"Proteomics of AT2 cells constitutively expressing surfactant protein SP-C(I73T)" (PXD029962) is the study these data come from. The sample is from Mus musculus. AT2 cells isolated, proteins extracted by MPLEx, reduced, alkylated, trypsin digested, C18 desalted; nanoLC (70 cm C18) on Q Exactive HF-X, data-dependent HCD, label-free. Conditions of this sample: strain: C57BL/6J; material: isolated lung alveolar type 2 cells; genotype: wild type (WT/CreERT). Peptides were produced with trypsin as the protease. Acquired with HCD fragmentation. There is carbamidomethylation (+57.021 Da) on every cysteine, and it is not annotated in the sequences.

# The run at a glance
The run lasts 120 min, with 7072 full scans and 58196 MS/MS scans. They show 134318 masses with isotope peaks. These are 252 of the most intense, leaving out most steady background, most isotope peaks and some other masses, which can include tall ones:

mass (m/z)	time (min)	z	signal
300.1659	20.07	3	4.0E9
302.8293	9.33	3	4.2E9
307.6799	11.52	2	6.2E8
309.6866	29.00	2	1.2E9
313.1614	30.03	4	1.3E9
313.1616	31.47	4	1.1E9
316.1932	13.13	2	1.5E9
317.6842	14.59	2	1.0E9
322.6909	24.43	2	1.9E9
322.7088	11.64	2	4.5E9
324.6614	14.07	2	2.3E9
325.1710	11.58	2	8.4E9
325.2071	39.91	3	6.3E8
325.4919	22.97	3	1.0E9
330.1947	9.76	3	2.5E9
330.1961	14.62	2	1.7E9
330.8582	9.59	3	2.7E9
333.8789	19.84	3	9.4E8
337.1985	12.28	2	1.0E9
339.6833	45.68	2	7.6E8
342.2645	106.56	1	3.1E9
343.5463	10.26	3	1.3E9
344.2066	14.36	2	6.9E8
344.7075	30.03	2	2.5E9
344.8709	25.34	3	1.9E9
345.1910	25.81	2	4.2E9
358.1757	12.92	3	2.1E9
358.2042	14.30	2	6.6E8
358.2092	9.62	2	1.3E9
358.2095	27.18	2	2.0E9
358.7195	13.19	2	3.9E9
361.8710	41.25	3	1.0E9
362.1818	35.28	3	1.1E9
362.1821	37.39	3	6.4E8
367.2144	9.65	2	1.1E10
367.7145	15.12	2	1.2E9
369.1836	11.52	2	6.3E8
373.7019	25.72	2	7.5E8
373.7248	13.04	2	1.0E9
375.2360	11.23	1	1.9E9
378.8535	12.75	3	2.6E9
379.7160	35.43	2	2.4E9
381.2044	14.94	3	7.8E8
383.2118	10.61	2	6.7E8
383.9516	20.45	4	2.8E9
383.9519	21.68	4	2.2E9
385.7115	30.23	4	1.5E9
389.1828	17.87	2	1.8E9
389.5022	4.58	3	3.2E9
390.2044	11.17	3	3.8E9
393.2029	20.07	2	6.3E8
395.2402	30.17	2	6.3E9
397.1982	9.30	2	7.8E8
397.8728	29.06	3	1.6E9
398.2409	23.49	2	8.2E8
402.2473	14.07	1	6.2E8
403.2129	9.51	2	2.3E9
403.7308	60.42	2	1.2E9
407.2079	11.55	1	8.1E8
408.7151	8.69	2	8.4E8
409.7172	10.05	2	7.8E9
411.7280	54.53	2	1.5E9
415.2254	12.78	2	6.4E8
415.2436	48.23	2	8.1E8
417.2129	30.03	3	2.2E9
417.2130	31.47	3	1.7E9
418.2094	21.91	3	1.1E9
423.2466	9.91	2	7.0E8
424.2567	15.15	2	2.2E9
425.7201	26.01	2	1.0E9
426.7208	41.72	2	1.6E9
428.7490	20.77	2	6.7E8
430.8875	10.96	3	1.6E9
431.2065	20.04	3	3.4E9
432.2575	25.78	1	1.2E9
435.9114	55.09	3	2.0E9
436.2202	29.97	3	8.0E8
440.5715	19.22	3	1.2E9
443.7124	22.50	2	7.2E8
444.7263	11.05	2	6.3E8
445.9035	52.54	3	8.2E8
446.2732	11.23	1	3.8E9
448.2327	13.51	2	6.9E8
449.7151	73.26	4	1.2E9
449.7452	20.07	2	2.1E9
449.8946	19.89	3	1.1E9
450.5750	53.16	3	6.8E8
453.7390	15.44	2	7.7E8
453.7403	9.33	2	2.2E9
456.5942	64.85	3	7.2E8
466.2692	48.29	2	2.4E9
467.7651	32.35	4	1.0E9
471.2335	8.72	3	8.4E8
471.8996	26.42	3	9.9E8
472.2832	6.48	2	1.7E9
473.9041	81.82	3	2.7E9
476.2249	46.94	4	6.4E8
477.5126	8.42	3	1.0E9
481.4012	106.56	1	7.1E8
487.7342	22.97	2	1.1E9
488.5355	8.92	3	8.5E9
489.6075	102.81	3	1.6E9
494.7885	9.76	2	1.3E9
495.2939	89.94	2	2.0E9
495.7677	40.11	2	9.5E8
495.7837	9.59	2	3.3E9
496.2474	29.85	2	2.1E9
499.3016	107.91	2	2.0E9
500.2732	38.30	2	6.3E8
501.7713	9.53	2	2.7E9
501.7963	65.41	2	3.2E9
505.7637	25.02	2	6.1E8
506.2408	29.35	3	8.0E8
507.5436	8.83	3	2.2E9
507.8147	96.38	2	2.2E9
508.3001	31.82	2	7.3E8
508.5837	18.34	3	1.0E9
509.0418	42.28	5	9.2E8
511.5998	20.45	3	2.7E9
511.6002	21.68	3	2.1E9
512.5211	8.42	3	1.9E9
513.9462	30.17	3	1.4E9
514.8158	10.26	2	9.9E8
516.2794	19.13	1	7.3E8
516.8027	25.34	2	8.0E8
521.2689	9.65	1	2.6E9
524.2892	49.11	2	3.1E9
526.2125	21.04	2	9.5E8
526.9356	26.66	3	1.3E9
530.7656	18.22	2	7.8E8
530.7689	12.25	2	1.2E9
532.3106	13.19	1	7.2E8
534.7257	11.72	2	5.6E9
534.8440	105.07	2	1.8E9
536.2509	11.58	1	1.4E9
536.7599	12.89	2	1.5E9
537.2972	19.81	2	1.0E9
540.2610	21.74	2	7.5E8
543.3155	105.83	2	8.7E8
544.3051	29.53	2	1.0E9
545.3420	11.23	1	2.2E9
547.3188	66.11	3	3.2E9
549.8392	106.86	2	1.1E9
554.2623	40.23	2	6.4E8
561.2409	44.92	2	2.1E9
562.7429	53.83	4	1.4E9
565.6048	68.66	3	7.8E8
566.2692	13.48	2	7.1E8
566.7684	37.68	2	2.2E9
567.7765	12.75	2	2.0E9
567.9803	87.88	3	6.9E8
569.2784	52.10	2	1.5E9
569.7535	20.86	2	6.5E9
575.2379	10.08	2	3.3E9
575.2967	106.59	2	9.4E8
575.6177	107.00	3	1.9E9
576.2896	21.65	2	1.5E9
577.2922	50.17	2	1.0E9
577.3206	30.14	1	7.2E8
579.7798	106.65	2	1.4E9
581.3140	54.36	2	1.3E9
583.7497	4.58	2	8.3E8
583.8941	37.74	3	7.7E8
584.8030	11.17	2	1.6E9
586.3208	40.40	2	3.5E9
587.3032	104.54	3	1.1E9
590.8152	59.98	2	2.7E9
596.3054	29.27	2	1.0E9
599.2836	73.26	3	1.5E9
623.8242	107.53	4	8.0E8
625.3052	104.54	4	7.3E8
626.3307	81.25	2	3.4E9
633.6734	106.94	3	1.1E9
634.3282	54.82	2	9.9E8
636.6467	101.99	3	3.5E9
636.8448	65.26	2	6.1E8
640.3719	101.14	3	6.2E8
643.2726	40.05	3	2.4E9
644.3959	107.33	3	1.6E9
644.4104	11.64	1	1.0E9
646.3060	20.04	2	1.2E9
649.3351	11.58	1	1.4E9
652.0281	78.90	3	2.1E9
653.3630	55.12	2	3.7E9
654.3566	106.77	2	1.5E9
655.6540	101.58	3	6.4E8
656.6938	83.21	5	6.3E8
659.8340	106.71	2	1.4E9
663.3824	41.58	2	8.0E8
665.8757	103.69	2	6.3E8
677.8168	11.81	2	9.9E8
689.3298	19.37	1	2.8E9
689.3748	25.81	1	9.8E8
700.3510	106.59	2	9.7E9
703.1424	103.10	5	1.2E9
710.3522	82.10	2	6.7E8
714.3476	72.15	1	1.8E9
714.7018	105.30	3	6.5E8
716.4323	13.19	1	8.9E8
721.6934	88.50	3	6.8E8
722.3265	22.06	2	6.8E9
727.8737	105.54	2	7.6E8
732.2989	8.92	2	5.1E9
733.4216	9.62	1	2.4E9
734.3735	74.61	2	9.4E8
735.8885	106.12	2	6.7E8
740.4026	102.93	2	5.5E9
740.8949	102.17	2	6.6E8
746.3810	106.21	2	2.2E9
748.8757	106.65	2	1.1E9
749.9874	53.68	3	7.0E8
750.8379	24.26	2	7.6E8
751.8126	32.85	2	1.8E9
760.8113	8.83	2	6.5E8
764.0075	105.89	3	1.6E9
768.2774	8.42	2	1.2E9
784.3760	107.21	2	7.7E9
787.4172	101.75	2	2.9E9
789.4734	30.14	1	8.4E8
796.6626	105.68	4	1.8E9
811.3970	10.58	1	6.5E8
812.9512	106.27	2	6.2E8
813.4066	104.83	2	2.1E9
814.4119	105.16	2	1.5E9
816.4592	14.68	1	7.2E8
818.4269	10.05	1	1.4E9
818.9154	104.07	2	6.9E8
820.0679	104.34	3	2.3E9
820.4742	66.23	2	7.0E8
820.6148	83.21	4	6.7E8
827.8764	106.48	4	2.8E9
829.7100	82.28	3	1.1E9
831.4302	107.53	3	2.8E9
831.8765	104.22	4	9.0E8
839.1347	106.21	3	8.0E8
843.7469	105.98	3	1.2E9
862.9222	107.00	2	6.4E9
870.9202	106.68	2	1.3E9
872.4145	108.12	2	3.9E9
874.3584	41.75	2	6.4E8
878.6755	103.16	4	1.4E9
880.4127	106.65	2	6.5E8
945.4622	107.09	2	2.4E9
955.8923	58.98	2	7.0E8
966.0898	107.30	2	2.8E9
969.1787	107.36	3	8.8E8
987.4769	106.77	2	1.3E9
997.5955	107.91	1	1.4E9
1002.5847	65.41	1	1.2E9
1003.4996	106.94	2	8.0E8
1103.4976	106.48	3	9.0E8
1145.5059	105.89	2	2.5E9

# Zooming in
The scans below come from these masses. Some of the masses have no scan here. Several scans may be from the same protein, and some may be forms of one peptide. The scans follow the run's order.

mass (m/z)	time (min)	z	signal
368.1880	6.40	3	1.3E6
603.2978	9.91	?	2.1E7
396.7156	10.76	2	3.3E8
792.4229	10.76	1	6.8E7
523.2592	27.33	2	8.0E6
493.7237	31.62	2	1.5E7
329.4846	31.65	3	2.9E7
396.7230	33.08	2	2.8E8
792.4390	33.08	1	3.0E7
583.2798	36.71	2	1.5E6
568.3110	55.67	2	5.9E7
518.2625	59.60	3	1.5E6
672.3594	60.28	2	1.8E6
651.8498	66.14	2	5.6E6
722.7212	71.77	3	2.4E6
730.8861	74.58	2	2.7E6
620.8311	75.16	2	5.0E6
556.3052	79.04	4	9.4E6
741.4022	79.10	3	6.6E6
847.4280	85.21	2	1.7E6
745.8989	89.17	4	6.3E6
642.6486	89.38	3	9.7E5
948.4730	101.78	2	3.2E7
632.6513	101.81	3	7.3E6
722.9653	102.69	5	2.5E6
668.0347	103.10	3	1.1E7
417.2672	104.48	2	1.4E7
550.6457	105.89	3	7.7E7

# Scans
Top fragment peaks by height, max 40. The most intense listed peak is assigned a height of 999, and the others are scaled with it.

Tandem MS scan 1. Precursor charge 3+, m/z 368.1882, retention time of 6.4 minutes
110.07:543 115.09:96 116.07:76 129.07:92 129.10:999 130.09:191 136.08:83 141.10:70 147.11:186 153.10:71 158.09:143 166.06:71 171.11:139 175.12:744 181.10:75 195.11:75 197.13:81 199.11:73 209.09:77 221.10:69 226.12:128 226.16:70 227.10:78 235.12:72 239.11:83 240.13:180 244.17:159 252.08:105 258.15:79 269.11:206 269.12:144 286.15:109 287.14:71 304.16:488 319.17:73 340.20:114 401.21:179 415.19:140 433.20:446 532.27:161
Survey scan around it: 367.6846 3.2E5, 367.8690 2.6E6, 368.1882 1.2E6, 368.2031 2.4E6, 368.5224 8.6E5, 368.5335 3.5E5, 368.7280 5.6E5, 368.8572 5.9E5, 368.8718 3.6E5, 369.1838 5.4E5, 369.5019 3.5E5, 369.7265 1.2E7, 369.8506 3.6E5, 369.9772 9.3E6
Top candidate: KVGSSGDAPER
Reliability: moderate
Alternatives: APRASWEER picked at isotope +1 (very low)
From: MFLJ00226 protein (mFLJ00226, Q6KAP6), if the peptide is right
Interpreted peaks for the first candidate: 158.09 [y1-NH3+] | 175.12 [y1+] | 286.15 [y2-H2O+] | 287.14 [y2-NH3+] | 304.16 [y2+] | 401.21 [y3+]

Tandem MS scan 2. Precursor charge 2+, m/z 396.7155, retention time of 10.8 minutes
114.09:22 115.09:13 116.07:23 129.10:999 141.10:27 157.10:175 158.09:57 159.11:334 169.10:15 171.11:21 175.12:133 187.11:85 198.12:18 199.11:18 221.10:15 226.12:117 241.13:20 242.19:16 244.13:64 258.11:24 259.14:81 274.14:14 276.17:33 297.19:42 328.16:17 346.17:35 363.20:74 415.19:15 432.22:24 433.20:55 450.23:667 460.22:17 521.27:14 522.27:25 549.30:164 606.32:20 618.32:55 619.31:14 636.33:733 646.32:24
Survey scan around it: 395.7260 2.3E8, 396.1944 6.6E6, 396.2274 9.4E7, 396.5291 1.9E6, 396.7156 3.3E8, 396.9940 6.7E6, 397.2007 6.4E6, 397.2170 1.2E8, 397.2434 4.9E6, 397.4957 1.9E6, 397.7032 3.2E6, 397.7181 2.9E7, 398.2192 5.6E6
Top candidate: GVSVSSTR
Reliability: very high
From: Keratin, type I cytoskeletal 19 (Krt19, P19001) (or a close relative)
Interpreted peaks: 129.10 [a2+] | 157.10 [b2+] | 158.09 [y1-NH3+] | 159.11 [internal-VS-CO] | 169.10 [internal-VS-H2O] | 175.12 [y1+] | 187.11 [internal-VS] | 226.12 [b3-H2O+] | 244.13 [b3+] | 259.14 [y2-NH3+] | 274.14 [internal-SVS] | 276.17 [y2+] | 346.17 [y3-NH3+] | 363.20 [y3+] | 432.22 [y4-H2O+] | 433.20 [y4-NH3+] | 450.23 [y4+] | 549.30 [y5+] | 619.31 [y6-NH3+] | 636.33 [y6+]

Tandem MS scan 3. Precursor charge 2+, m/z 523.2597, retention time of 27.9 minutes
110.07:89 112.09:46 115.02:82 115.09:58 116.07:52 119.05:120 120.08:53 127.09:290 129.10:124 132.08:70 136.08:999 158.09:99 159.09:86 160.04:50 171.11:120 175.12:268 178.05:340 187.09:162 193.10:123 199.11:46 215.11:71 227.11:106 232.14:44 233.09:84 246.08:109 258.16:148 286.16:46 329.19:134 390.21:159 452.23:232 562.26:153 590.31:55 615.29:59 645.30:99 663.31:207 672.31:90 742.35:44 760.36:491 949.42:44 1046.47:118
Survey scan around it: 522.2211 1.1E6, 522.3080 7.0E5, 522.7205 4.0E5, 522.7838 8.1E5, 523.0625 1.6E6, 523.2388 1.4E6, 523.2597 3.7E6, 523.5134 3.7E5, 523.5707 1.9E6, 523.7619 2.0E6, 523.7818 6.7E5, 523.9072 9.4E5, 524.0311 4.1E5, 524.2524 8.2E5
Top candidate: VWPTGDQSR
Reliability: very high
From: Cytochrome P450 2S1 (Cyp2s1, Q9DBX6)
Interpreted peaks: 112.09 [imm(R-NH3)] | 158.09 [y1-NH3+] | 159.09 [imm(W)] | 175.12 [y1+] | 258.16 [a2+] | 286.16 [b2+] | 390.21 [y3+] | 562.26 [y5+] | 663.31 [y6+] | 742.35 [y7-H2O+] | 760.36 [y7+]
Probable second peptide in the scan: YDSRPGGYGYGYGR (3+), giving 232.14 [y2+] | 452.23 [y4+] | 615.29 [y5+] | 672.31 [y6+] | 949.42 [y9+] | 1046.47 [y10+]

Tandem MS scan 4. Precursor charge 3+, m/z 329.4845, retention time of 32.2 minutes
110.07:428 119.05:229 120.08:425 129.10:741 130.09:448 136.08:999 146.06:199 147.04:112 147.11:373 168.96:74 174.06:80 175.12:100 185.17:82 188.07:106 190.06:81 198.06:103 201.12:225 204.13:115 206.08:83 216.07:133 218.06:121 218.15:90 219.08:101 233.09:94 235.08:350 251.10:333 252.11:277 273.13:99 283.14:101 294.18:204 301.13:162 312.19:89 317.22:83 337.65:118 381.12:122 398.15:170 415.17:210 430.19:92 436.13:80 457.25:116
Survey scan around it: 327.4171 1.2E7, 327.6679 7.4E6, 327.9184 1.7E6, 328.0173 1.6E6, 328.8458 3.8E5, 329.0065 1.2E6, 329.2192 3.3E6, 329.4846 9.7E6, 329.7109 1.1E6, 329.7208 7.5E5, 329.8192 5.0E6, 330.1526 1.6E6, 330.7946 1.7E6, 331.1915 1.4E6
Top candidate: DYNHYFK
Reliability: high
From: Keratin, type I cytoskeletal 19 (Krt19, P19001) (or a close relative)
Interpreted peaks: 110.07 [imm(H)] | 120.08 [imm(F)] | 129.10 [y1-H2O+] | 130.09 [y1-NH3+] | 136.08 [imm(Y)] | 147.11 [y1+] | 251.10 [a2+] | 252.11 [internal-NH] | 273.13 [internal-HY-CO] | 294.18 [y2+] | 301.13 [internal-HY] | 415.17 [internal-YNH] | 457.25 [y3+]

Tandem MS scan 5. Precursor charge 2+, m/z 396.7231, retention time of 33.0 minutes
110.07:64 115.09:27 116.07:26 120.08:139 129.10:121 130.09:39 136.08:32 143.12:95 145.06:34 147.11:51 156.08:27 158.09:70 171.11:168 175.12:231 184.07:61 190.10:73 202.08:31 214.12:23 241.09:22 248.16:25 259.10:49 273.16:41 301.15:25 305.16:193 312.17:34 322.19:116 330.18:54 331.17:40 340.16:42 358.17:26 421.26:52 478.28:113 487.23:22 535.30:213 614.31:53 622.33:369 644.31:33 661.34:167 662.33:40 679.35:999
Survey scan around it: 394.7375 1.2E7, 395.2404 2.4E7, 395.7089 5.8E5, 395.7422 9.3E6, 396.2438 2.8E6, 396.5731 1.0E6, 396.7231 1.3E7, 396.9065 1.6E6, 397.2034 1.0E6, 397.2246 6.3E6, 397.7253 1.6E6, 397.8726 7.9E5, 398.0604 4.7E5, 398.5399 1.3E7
Top candidate: IGSGGVFR
Reliability: very high
From: Keratin, type I cytoskeletal 19 (Krt19, P19001) (or a close relative)
Interpreted peaks: 120.08 [imm(F)] | 143.12 [a2+] | 145.06 [internal-GS] | 158.09 [y1-NH3+] | 171.11 [b2+] | 175.12 [y1+] | 184.07 [internal-GSG-H2O] | 202.08 [internal-GSG] | 214.12 [internal-GGV] | 259.10 [internal-GSGG] | 301.15 [internal-SGGV] | 305.16 [y2-NH3+] | 322.19 [y2+] | 331.17 [y7-H2O++] | 421.26 [y3+] | 478.28 [y4+] | 535.30 [y5+] | 622.33 [y6+] | 661.34 [y7-H2O+] | 662.33 [y7-NH3+] | 679.35 [y7+]

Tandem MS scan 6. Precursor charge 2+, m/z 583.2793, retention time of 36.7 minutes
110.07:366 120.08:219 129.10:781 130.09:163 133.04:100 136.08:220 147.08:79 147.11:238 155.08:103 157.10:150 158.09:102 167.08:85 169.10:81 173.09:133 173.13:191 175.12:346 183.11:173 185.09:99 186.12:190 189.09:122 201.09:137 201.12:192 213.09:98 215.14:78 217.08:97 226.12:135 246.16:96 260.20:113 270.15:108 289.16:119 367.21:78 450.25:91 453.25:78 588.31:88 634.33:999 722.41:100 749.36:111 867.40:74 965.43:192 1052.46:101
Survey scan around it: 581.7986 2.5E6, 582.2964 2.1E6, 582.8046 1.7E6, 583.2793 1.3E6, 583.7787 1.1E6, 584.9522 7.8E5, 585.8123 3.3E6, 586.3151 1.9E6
Top candidate: LSSEDPSGAFR
Reliability: very high
From: Laminin subunit beta-3 (Lamb3, Q61087)
Interpreted peaks: 120.08 [imm(F)] | 157.10 [internal-PS-CO] | 158.09 [y1-NH3+] | 167.08 [internal-PS-H2O] | 173.13 [a2+] | 175.12 [y1+] | 183.11 [b2-H2O+] | 185.09 [internal-PS] | 189.09 [internal-SE-CO] | 201.12 [b2+] | 213.09 [internal-DP] | 217.08 [internal-SE] | 270.15 [b3-H2O+] | 450.25 [y4+] | 634.33 [y6+] | 749.36 [y7+] | 965.43 [y9+] | 1052.46 [y10+]

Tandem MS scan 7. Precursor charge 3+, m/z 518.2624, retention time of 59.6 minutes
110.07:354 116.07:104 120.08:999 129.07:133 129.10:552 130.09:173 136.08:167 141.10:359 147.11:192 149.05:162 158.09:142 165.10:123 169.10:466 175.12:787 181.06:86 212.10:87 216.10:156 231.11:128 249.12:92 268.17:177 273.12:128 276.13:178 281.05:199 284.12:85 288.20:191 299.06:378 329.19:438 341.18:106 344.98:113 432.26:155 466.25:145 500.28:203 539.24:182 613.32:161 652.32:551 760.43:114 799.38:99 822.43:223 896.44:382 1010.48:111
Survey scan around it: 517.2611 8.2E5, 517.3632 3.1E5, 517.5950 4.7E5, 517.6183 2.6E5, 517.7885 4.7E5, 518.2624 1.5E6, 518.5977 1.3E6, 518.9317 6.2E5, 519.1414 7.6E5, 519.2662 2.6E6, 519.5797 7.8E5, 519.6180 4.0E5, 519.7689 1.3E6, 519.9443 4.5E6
Top candidate: PAVFQNPGEFHPGR
Reliability: very high
From: Cytochrome P450 2S1 (Cyp2s1, Q9DBX6)
Interpreted peaks: 110.07 [imm(H)] | 120.08 [imm(F)] | 141.10 [a2+] | 158.09 [y1-NH3+] | 165.10 [y3++] | 169.10 [b2+] | 175.12 [y1+] | 212.10 [internal-NP] | 268.17 [b3+] | 276.13 [internal-FQ] | 284.12 [internal-PGE] | 329.19 [y3+] | 466.25 [y4+] | 613.32 [y5+] | 799.38 [y7+] | 896.44 [y8+] | 1010.48 [y9+]

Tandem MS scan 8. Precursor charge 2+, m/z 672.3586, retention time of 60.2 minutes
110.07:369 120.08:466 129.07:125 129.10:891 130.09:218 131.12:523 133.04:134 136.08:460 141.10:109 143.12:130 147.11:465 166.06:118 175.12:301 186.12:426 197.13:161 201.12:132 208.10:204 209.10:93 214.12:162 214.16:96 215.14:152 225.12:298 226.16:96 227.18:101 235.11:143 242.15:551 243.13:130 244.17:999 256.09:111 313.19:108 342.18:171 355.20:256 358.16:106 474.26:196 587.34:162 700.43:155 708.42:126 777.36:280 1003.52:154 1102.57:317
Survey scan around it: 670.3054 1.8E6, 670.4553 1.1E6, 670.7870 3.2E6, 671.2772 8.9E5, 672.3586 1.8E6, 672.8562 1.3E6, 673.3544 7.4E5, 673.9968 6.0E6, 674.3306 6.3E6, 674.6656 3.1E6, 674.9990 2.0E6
Top candidate: LQASDELLTEPK
Reliability: very high
From: RAD50-interacting protein 1 (Rint1, B2RWX4)
Interpreted peaks: 129.10 [y1-H2O+] | 130.09 [y1-NH3+] | 147.11 [y1+] | 214.16 [a2+] | 225.12 [b2-NH3+] | 226.16 [y2-H2O+] | 242.15 [b2+] | 244.17 [y2+] | 313.19 [b3+] | 355.20 [y3-H2O+] | 358.16 [internal-DEL] | 474.26 [y4+] | 587.34 [y5+] | 700.43 [y6+] | 1102.57 [y10+]

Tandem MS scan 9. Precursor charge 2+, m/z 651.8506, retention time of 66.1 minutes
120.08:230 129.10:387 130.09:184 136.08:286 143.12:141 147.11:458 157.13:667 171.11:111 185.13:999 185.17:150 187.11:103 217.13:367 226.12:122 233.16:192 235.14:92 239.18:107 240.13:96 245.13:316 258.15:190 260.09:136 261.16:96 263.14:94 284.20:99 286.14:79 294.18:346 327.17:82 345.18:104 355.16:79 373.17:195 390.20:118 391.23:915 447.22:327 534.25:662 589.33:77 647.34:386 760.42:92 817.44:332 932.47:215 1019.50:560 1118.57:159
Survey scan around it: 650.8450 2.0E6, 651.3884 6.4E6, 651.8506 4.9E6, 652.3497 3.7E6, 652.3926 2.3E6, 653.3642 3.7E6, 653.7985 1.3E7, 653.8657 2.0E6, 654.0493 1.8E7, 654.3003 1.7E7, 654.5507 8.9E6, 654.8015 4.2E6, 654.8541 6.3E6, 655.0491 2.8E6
Top candidate: LAVSDGLLSGNEK
Reliability: very high
From: Keratin, type I cytoskeletal 19 (Krt19, P19001) (or a close relative)
Interpreted peaks: 129.10 [y1-H2O+] | 130.09 [y1-NH3+] | 143.12 [internal-AV-CO] | 147.11 [y1+] | 157.13 [a2+] | 171.11 [internal-AV] | 185.13 [b2+] | 187.11 [internal-VS] | 258.15 [y2-H2O+] | 260.09 [internal-SDG] | 284.20 [b3+] | 286.14 [internal-DGL] | 373.17 [y3-NH3+] | 390.20 [y3+] | 447.22 [y4+] | 534.25 [y5+] | 647.34 [y6+] | 760.42 [y7+] | 817.44 [y8+] | 932.47 [y9+] | 1019.50 [y10+] | 1118.57 [y11+]

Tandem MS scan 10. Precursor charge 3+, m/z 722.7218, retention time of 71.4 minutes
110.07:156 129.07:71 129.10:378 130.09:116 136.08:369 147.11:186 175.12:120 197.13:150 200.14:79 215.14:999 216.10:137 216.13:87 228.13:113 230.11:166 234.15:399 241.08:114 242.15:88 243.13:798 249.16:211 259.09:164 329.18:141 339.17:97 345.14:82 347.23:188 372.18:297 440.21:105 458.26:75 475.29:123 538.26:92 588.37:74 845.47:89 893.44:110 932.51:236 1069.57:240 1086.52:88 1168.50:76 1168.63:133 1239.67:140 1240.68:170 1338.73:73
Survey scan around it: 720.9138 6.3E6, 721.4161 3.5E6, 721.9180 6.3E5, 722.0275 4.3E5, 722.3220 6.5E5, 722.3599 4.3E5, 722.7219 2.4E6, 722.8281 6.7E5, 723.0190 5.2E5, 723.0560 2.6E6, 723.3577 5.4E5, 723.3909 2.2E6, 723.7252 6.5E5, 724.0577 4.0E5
Top candidate: IEELNTQVAVHSEQIQISK
Reliability: very high
From: Keratin, type I cytoskeletal 19 (Krt19, P19001) (or a close relative)
Interpreted peaks: 110.07 [imm(H)] | 129.10 [y1-H2O+] | 130.09 [y1-NH3+] | 147.11 [y1+] | 200.14 [internal-LN-CO] | 215.14 [a2+] | 216.10 [internal-NT] | 216.13 [y2-H2O+] | 228.13 [internal-LN] | 230.11 [internal-TQ] | 234.15 [y2+] | 241.08 [internal-EE-H2O] | 242.15 [internal-QI] | 243.13 [b2+] | 259.09 [internal-EE] | 329.18 [internal-LNT] | 345.14 [internal-SEQ] | 347.23 [y3+] | 372.18 [b3+] | 458.26 [y4-NH3+] | 475.29 [y4+] | 588.37 [y5+] | 845.47 [y7+] | 932.51 [y8+] | 1069.57 [y9+] | 1168.63 [y10+] | 1239.67 [y11+] | 1240.68 [y11+ 13C] | 1338.73 [y12+]

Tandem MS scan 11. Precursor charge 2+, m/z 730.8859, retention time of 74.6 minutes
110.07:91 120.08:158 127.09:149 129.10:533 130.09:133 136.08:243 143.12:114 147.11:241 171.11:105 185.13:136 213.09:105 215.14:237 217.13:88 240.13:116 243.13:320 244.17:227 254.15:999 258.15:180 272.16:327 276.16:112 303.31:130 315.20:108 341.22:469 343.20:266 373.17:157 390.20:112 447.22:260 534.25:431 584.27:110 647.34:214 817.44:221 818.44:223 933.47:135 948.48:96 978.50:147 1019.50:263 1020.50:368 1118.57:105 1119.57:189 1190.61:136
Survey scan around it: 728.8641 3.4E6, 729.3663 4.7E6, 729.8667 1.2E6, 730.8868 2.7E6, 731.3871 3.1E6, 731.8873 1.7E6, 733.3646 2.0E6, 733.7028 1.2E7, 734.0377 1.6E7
Against scan 9, the neutral mass is about 158.07 Da heavier. Shared peaks include scan 9's y1+, y3+, y4+, y5+, y6+, y8+, y10+ and y11+. Shifted by that mass: that scan's b2+ to 343.20 (b4+ here).
Top candidate: GTLAVSDGLLSGNEK
Reliability: very high
From: Keratin, type I cytoskeletal 19 (Krt19, P19001) (or a close relative)
Interpreted peaks: 129.10 [y1-H2O+] | 130.09 [y1-NH3+] | 143.12 [internal-AV-CO] | 147.11 [y1+] | 171.11 [internal-AV] | 185.13 [internal-LA] | 215.14 [internal-TL] | 244.17 [a3+] | 254.15 [b3-H2O+] | 258.15 [y2-H2O+] | 272.16 [b3+] | 276.16 [y2+] | 315.20 [a4+] | 343.20 [b4+] | 373.17 [y3-NH3+] | 390.20 [y3+] | 447.22 [y4+] | 534.25 [y5+] | 647.34 [y6+] | 817.44 [y8+] | 818.44 [y8+ 13C] | 1019.50 [y10+] | 1118.57 [y11+]

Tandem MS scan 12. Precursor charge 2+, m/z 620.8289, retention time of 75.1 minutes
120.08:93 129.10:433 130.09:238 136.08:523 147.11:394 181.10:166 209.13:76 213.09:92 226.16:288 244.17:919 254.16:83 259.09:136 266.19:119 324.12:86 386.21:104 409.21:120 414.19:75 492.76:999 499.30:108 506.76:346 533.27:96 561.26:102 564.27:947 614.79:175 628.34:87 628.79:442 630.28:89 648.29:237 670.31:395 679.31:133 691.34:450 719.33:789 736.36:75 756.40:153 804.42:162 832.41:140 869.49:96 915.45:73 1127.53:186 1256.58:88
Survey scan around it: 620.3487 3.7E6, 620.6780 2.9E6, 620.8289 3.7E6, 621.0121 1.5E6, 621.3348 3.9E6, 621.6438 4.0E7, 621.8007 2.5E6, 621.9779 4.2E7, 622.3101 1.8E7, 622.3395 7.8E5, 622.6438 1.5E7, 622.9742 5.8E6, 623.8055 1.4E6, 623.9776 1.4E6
Top candidate: EELIQELGPGR
Reliability: high
From: Cytochrome P450 2S1 (Cyp2s1, Q9DBX6)
Interpreted peaks: 259.09 [b2+] | 386.21 [y4+] | 499.30 [y5+] | 628.34 [y6+] | 756.40 [y7+] | 869.49 [y8+]

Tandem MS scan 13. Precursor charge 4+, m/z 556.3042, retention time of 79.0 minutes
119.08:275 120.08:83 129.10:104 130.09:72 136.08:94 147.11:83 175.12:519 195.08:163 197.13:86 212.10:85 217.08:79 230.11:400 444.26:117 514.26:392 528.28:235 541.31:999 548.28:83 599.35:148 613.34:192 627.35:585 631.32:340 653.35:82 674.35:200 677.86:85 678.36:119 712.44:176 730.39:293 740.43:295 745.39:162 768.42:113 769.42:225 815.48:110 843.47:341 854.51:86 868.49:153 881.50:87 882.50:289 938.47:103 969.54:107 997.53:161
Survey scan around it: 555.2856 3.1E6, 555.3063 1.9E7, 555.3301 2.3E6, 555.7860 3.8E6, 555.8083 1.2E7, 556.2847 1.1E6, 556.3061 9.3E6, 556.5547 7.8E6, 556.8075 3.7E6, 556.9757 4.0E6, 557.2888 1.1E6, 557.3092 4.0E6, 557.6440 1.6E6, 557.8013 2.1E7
Top candidate: VREELIQELGPGRAPSLSDR
Reliability: high
From: Cytochrome P450 2S1 (Cyp2s1, Q9DBX6)
Interpreted peaks: 120.08 [b2-NH3++] | 175.12 [y1+] | 212.10 [internal-GPG] | 514.26 [b4+] | 528.28 [y10++] | 548.28 [y11-NH3++] | 599.35 [a5+] | 613.34 [y12++] | 627.35 [b5+] | 674.35 [y6+] | 677.86 [y13++] | 678.36 [y13++ 13C] | 712.44 [a6+] | 740.43 [b6+] | 745.39 [y7+] | 868.49 [b7+] | 969.54 [a8+] | 997.53 [b8+]

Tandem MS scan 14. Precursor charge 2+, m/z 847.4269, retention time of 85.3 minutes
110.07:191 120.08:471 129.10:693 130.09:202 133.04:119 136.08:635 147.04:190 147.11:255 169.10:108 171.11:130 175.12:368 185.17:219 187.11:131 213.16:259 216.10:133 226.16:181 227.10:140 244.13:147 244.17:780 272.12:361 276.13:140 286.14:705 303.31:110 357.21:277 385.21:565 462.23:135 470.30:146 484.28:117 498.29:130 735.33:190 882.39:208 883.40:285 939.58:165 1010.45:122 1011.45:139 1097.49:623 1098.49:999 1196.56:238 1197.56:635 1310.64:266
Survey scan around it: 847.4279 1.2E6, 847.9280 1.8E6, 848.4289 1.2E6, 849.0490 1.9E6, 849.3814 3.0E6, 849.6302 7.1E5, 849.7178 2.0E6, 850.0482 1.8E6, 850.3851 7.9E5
Top candidate: IGDVLVSQFSGESAER
Reliability: very high
From: A-kinase anchor protein 13 (Akap13, E9Q394)
Interpreted peaks: 120.08 [imm(F)] | 171.11 [b2+] | 175.12 [y1+] | 272.12 [internal-GDV] | 286.14 [b3+] | 357.21 [a4+] | 385.21 [b4+] | 462.23 [y4+] | 470.30 [a5+] | 498.29 [b5+] | 735.33 [y7+] | 882.39 [y8+] | 1010.45 [y9+] | 1011.45 [y9+ 13C] | 1097.49 [y10+] | 1196.56 [y11+]

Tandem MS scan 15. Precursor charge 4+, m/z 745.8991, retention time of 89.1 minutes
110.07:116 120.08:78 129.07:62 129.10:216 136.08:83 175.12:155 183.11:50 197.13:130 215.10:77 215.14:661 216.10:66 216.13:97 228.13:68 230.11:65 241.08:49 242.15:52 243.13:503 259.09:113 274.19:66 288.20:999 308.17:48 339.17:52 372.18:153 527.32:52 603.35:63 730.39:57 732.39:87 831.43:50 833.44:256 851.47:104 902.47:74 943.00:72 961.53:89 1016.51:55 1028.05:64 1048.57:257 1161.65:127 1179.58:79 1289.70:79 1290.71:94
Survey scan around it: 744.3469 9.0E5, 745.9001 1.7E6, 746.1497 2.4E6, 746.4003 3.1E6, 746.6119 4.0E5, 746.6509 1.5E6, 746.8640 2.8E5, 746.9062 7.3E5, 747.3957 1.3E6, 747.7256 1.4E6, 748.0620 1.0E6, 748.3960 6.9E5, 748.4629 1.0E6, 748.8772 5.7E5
Relative to scan 10, the neutral mass is about 814.42 Da heavier. Recurring here: that scan's b2+ and b3+. Moved by the same mass: scan 10's y1+ to 961.53 (y8+ here), y2+ to 1048.57 (y9+ here), y3+ to 1161.65 (y10+ here), y4+ to 1289.70 (y11+ here).
Top candidate: IEELNTQVAVHSEQIQISKTEVTDLR
Reliability: high
From: Keratin, type I cytoskeletal 19 (Krt19, P19001) (or a close relative)
Interpreted peaks: 110.07 [imm(H)] | 175.12 [y1+] | 215.14 [a2+] | 216.10 [internal-NT] | 216.13 [internal-SK] | 228.13 [internal-LN] | 230.11 [internal-TQ] | 241.08 [internal-EE-H2O] | 242.15 [internal-QI] | 243.13 [b2+] | 259.09 [internal-EE] | 288.20 [y2+] | 308.17 [internal-AVH] | 372.18 [b3+] | 603.35 [y5+] | 732.39 [y6+] | 833.44 [y7+] | 961.53 [y8+] | 1048.57 [y9+] | 1161.65 [y10+] | 1289.70 [y11+] | 1290.71 [y11+ 13C]

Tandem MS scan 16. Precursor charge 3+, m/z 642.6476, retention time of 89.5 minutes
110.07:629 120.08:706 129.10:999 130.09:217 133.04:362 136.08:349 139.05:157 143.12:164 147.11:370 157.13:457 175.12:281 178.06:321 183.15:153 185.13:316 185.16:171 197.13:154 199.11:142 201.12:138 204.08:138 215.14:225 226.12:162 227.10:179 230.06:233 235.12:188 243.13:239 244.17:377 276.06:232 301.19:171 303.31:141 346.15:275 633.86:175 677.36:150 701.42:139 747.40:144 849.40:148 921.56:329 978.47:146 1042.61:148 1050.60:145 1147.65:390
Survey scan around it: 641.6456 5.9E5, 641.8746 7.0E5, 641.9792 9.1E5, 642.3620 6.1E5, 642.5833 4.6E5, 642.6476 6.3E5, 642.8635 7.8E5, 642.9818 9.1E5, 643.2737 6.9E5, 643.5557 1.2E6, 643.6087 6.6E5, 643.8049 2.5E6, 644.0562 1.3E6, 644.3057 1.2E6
Top candidate: CDLCKPGFTGLTFANPK
Reliability: moderate
From: Laminin subunit beta-3 (Lamb3, Q61087), if the peptide is right
Interpreted peaks: 120.08 [imm(F)] | 129.10 [y1-H2O+] | 130.09 [y1-NH3+] | 133.04 [a1+] | 147.11 [y1+] | 244.17 [y2+] | 276.06 [b2+] | 677.36 [y6+]

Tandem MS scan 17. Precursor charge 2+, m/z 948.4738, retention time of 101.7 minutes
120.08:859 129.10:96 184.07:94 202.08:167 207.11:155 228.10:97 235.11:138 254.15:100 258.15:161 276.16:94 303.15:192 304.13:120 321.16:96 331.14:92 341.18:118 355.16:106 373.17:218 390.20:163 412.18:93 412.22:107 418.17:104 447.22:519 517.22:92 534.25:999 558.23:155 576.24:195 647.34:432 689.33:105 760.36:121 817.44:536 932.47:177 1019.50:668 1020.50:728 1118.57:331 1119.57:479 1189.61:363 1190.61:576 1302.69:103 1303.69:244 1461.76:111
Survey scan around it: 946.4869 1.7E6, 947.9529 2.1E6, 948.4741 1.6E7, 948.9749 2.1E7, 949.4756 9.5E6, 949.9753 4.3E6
Compared with scan 11, this peptide measures about 435.18 Da heavier. The peaks in common include scan 11's y2+, y3+, y4+, y5+, y6+, y8+, y10+ and y11+.
Top candidate: GGSFSGTLAVSDGLLSGNEK
Reliability: very high
From: Keratin, type I cytoskeletal 19 (Krt19, P19001) (or a close relative)
Interpreted peaks: 120.08 [imm(F)] | 129.10 [y1-H2O+] | 184.07 [b3-H2O+] | 202.08 [b3+] | 207.11 [internal-SF-CO] | 235.11 [internal-SF] | 258.15 [y2-H2O+] | 276.16 [y2+] | 331.14 [b4-H2O+] | 373.17 [y3-NH3+] | 390.20 [y3+] | 418.17 [b5-H2O+] | 447.22 [y4+] | 517.22 [y5-NH3+] | 534.25 [y5+] | 576.24 [b7-H2O+] | 647.34 [y6+] | 689.33 [b8-H2O+] | 760.36 [b9-H2O+] | 817.44 [y8+] | 932.47 [y9+] | 1019.50 [y10+] | 1020.50 [y10+ 13C] | 1118.57 [y11+] | 1189.61 [y12+] | 1302.69 [y13+]

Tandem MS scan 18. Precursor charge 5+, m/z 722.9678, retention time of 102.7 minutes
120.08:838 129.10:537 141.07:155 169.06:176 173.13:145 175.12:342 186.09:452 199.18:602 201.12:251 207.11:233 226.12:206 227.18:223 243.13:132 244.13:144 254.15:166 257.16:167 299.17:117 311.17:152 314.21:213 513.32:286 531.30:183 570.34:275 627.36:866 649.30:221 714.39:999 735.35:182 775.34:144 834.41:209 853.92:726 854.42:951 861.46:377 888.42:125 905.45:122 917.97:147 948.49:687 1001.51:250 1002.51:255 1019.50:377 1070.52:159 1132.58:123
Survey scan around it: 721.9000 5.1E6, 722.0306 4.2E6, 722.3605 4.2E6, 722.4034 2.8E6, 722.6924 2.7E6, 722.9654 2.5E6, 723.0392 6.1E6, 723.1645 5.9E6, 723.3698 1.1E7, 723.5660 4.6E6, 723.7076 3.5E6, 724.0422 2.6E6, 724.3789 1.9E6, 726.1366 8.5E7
Top candidate: ANLEAFTADKDIAITSDKPAAAVGMAGSFTDAERR
Reliability: low
From: Kinesin-1 heavy chain (Kif5b, Q61768), if the peptide is right
Interpreted peaks: 120.08 [imm(F)] | 169.06 [b2-NH3+] | 175.12 [y1+] | 186.09 [b2+] | 299.17 [b3+] | 311.17 [internal-PAAA] | 531.30 [y4+] | 649.30 [y12++] | 853.92 [y17++] | 854.42 [y17++ 13C] | 917.97 [y18++] | 1001.51 [b19++]
Probable second peptide in the scan: SLLINAVEASCIR (2+), giving 201.12 [b2+] | 314.21 [b3+] | 735.35 [y6+] | 834.41 [y7+] | 905.45 [y8+] | 1019.50 [y9+] | 1132.58 [y10+]

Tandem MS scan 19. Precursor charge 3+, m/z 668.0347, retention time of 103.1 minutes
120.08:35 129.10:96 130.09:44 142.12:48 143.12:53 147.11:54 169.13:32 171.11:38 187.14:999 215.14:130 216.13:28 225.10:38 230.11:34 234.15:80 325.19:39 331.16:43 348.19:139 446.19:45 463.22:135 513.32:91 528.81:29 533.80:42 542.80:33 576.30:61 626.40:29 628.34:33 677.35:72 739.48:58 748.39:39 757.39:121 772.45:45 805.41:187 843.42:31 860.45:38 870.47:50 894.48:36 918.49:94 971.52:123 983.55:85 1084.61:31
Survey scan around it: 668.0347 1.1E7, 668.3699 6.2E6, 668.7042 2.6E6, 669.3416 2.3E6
Top candidate: TIEDLRDKILGATIDNSK
Reliability: very high
From: Keratin, type I cytoskeletal 19 (Krt19, P19001) (or a close relative)
Interpreted peaks: 129.10 [y1-H2O+] | 130.09 [y1-NH3+] | 143.12 [internal-LG-CO] | 147.11 [y1+] | 171.11 [internal-LG] | 187.14 [a2+] | 215.14 [b2+] | 216.13 [y2-H2O+] | 230.11 [internal-GAT] | 234.15 [y2+] | 331.16 [y3-NH3+] | 348.19 [y3+] | 446.19 [y4-NH3+] | 463.22 [y4+] | 513.32 [internal-LRDK] | 533.80 [b9-H2O++] | 542.80 [b9++] | 576.30 [y5+] | 677.35 [y6+] | 748.39 [y7+] | 772.45 [y14++] | 805.41 [y8+] | 843.42 [b7+] | 894.48 [y16++] | 918.49 [y9+] | 971.52 [b8+] | 1084.61 [b9+]

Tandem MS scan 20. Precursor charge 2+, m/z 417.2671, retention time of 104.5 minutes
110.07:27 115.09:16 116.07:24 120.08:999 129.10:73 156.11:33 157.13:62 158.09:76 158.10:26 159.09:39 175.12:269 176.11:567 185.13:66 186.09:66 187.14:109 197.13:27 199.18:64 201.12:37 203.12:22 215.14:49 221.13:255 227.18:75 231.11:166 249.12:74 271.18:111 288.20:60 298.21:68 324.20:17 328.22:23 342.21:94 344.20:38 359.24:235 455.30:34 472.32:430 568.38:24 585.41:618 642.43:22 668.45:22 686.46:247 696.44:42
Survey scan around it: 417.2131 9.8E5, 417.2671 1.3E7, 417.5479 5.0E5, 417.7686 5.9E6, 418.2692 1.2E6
Top candidate: FTLLALR
Reliability: very high
From: Cytochrome P450 2S1 (Cyp2s1, Q9DBX6)
Interpreted peaks: 120.08 [imm(F)] | 157.13 [internal-LA-CO] | 158.09 [y1-NH3+] | 175.12 [y1+] | 185.13 [internal-LA] | 187.14 [internal-TL-CO] | 197.13 [internal-TL-H2O] | 199.18 [internal-LL-CO] | 215.14 [internal-TL] | 221.13 [a2+] | 227.18 [internal-LL] | 231.11 [b2-H2O+] | 249.12 [b2+] | 271.18 [y2-NH3+] | 288.20 [y2+] | 298.21 [internal-LLA] | 328.22 [internal-TLL] | 342.21 [y3-NH3+] | 344.20 [b3-H2O+] | 359.24 [y3+] | 455.30 [y4-NH3+] | 472.32 [y4+] | 568.38 [y5-NH3+] | 585.41 [y5+] | 668.45 [y6-H2O+] | 686.46 [y6+]

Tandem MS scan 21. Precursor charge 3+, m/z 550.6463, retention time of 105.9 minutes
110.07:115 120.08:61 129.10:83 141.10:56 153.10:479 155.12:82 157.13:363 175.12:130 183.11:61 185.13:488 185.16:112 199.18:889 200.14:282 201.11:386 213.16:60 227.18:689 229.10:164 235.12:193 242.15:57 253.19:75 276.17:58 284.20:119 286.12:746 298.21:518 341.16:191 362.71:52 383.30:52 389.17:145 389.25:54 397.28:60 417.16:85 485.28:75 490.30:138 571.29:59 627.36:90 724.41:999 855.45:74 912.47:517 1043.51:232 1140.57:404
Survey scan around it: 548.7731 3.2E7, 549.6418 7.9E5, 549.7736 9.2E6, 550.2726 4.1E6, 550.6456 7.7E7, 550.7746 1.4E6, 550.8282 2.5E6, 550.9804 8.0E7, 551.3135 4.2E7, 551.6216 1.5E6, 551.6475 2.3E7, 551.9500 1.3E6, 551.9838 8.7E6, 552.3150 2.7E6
Top candidate: LLALVPMGMPHTITR
Reliability: very high
From: Cytochrome P450 2S1 (Cyp2s1, Q9DBX6)
Interpreted peaks: 110.07 [imm(H)] | 157.13 [internal-LA-CO] | 175.12 [y1+] | 185.13 [internal-LA] | 185.16 [internal-LV-CO] | 199.18 [a2+] | 201.11 [internal-PM-CO] | 213.16 [internal-LV] | 227.18 [b2+] | 229.10 [internal-PM] | 235.12 [internal-PH] | 276.17 [y2+] | 284.20 [internal-ALV] | 286.12 [internal-PMG] | 298.21 [b3+] | 362.71 [y6++] | 389.25 [y3+] | 397.28 [internal-LALV] | 417.16 [internal-PMGM] | 490.30 [y4+] | 627.36 [y5+] | 724.41 [y6+] | 855.45 [y7+] | 912.47 [y8+] | 1043.51 [y9+] | 1140.57 [y10+]

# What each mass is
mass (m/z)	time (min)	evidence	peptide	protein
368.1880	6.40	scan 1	KVGSSGDAPER (uncertain)	MFLJ00226 protein (Q6KAP6), if the peptide is right
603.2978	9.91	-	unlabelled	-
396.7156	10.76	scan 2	GVSVSSTR	Krt19 (or a close relative)
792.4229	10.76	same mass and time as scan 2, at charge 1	GVSVSSTR	Krt19 (or a close relative)
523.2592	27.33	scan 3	VWPTGDQSR	Cyp2s1
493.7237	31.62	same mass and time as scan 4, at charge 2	DYNHYFK	Krt19 (or a close relative)
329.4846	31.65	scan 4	DYNHYFK	Krt19 (or a close relative)
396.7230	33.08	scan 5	IGSGGVFR	Krt19 (or a close relative)
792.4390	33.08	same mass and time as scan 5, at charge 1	IGSGGVFR	Krt19 (or a close relative)
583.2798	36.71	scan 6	LSSEDPSGAFR	Lamb3
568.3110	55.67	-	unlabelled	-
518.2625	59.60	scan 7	PAVFQNPGEFHPGR	Cyp2s1
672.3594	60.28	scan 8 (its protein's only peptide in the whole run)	LQASDELLTEPK	Rint1 (rests on one peptide)
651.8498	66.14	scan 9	LAVSDGLLSGNEK	Krt19 (or a close relative)
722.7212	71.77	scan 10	IEELNTQVAVHSEQIQISK	Krt19 (or a close relative)
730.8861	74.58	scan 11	GTLAVSDGLLSGNEK	Krt19 (or a close relative)
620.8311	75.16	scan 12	EELIQELGPGR	Cyp2s1
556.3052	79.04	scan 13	VREELIQELGPGRAPSLSDR	Cyp2s1
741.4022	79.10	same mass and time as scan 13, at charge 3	VREELIQELGPGRAPSLSDR	Cyp2s1
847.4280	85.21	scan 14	IGDVLVSQFSGESAER	Akap13
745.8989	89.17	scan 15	IEELNTQVAVHSEQIQISKTEVTDLR	Krt19 (or a close relative)
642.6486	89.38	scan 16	CDLCKPGFTGLTFANPK (uncertain)	Lamb3, if the peptide is right
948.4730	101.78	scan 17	GGSFSGTLAVSDGLLSGNEK	Krt19 (or a close relative)
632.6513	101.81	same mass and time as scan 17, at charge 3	GGSFSGTLAVSDGLLSGNEK	Krt19 (or a close relative)
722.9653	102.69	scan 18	ANLEAFTADKDIAITSDKPAAAVGMAGSFTDAERR (uncertain)	Kif5b, if the peptide is right
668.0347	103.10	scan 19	TIEDLRDKILGATIDNSK	Krt19 (or a close relative)
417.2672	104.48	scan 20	FTLLALR	Cyp2s1
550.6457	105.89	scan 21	LLALVPMGMPHTITR	Cyp2s1

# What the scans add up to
- Scans 2, 4, 5, 9, 10, 11, 15, 17 and 19: 9 peptides of Keratin, type I cytoskeletal 19 (Krt19, P19001). These scans cover residues 25-32, 44-51, 65-84, 129-153 and 278-303 of its 403 residues.
- Scans 3, 7, 12, 13, 20 and 21: 6 peptides of Cytochrome P450 2S1 (Cyp2s1, Q9DBX6). These scans cover residues 131-137, 329-348, 364-378, 404-417 and 493-501 of its 501 residues.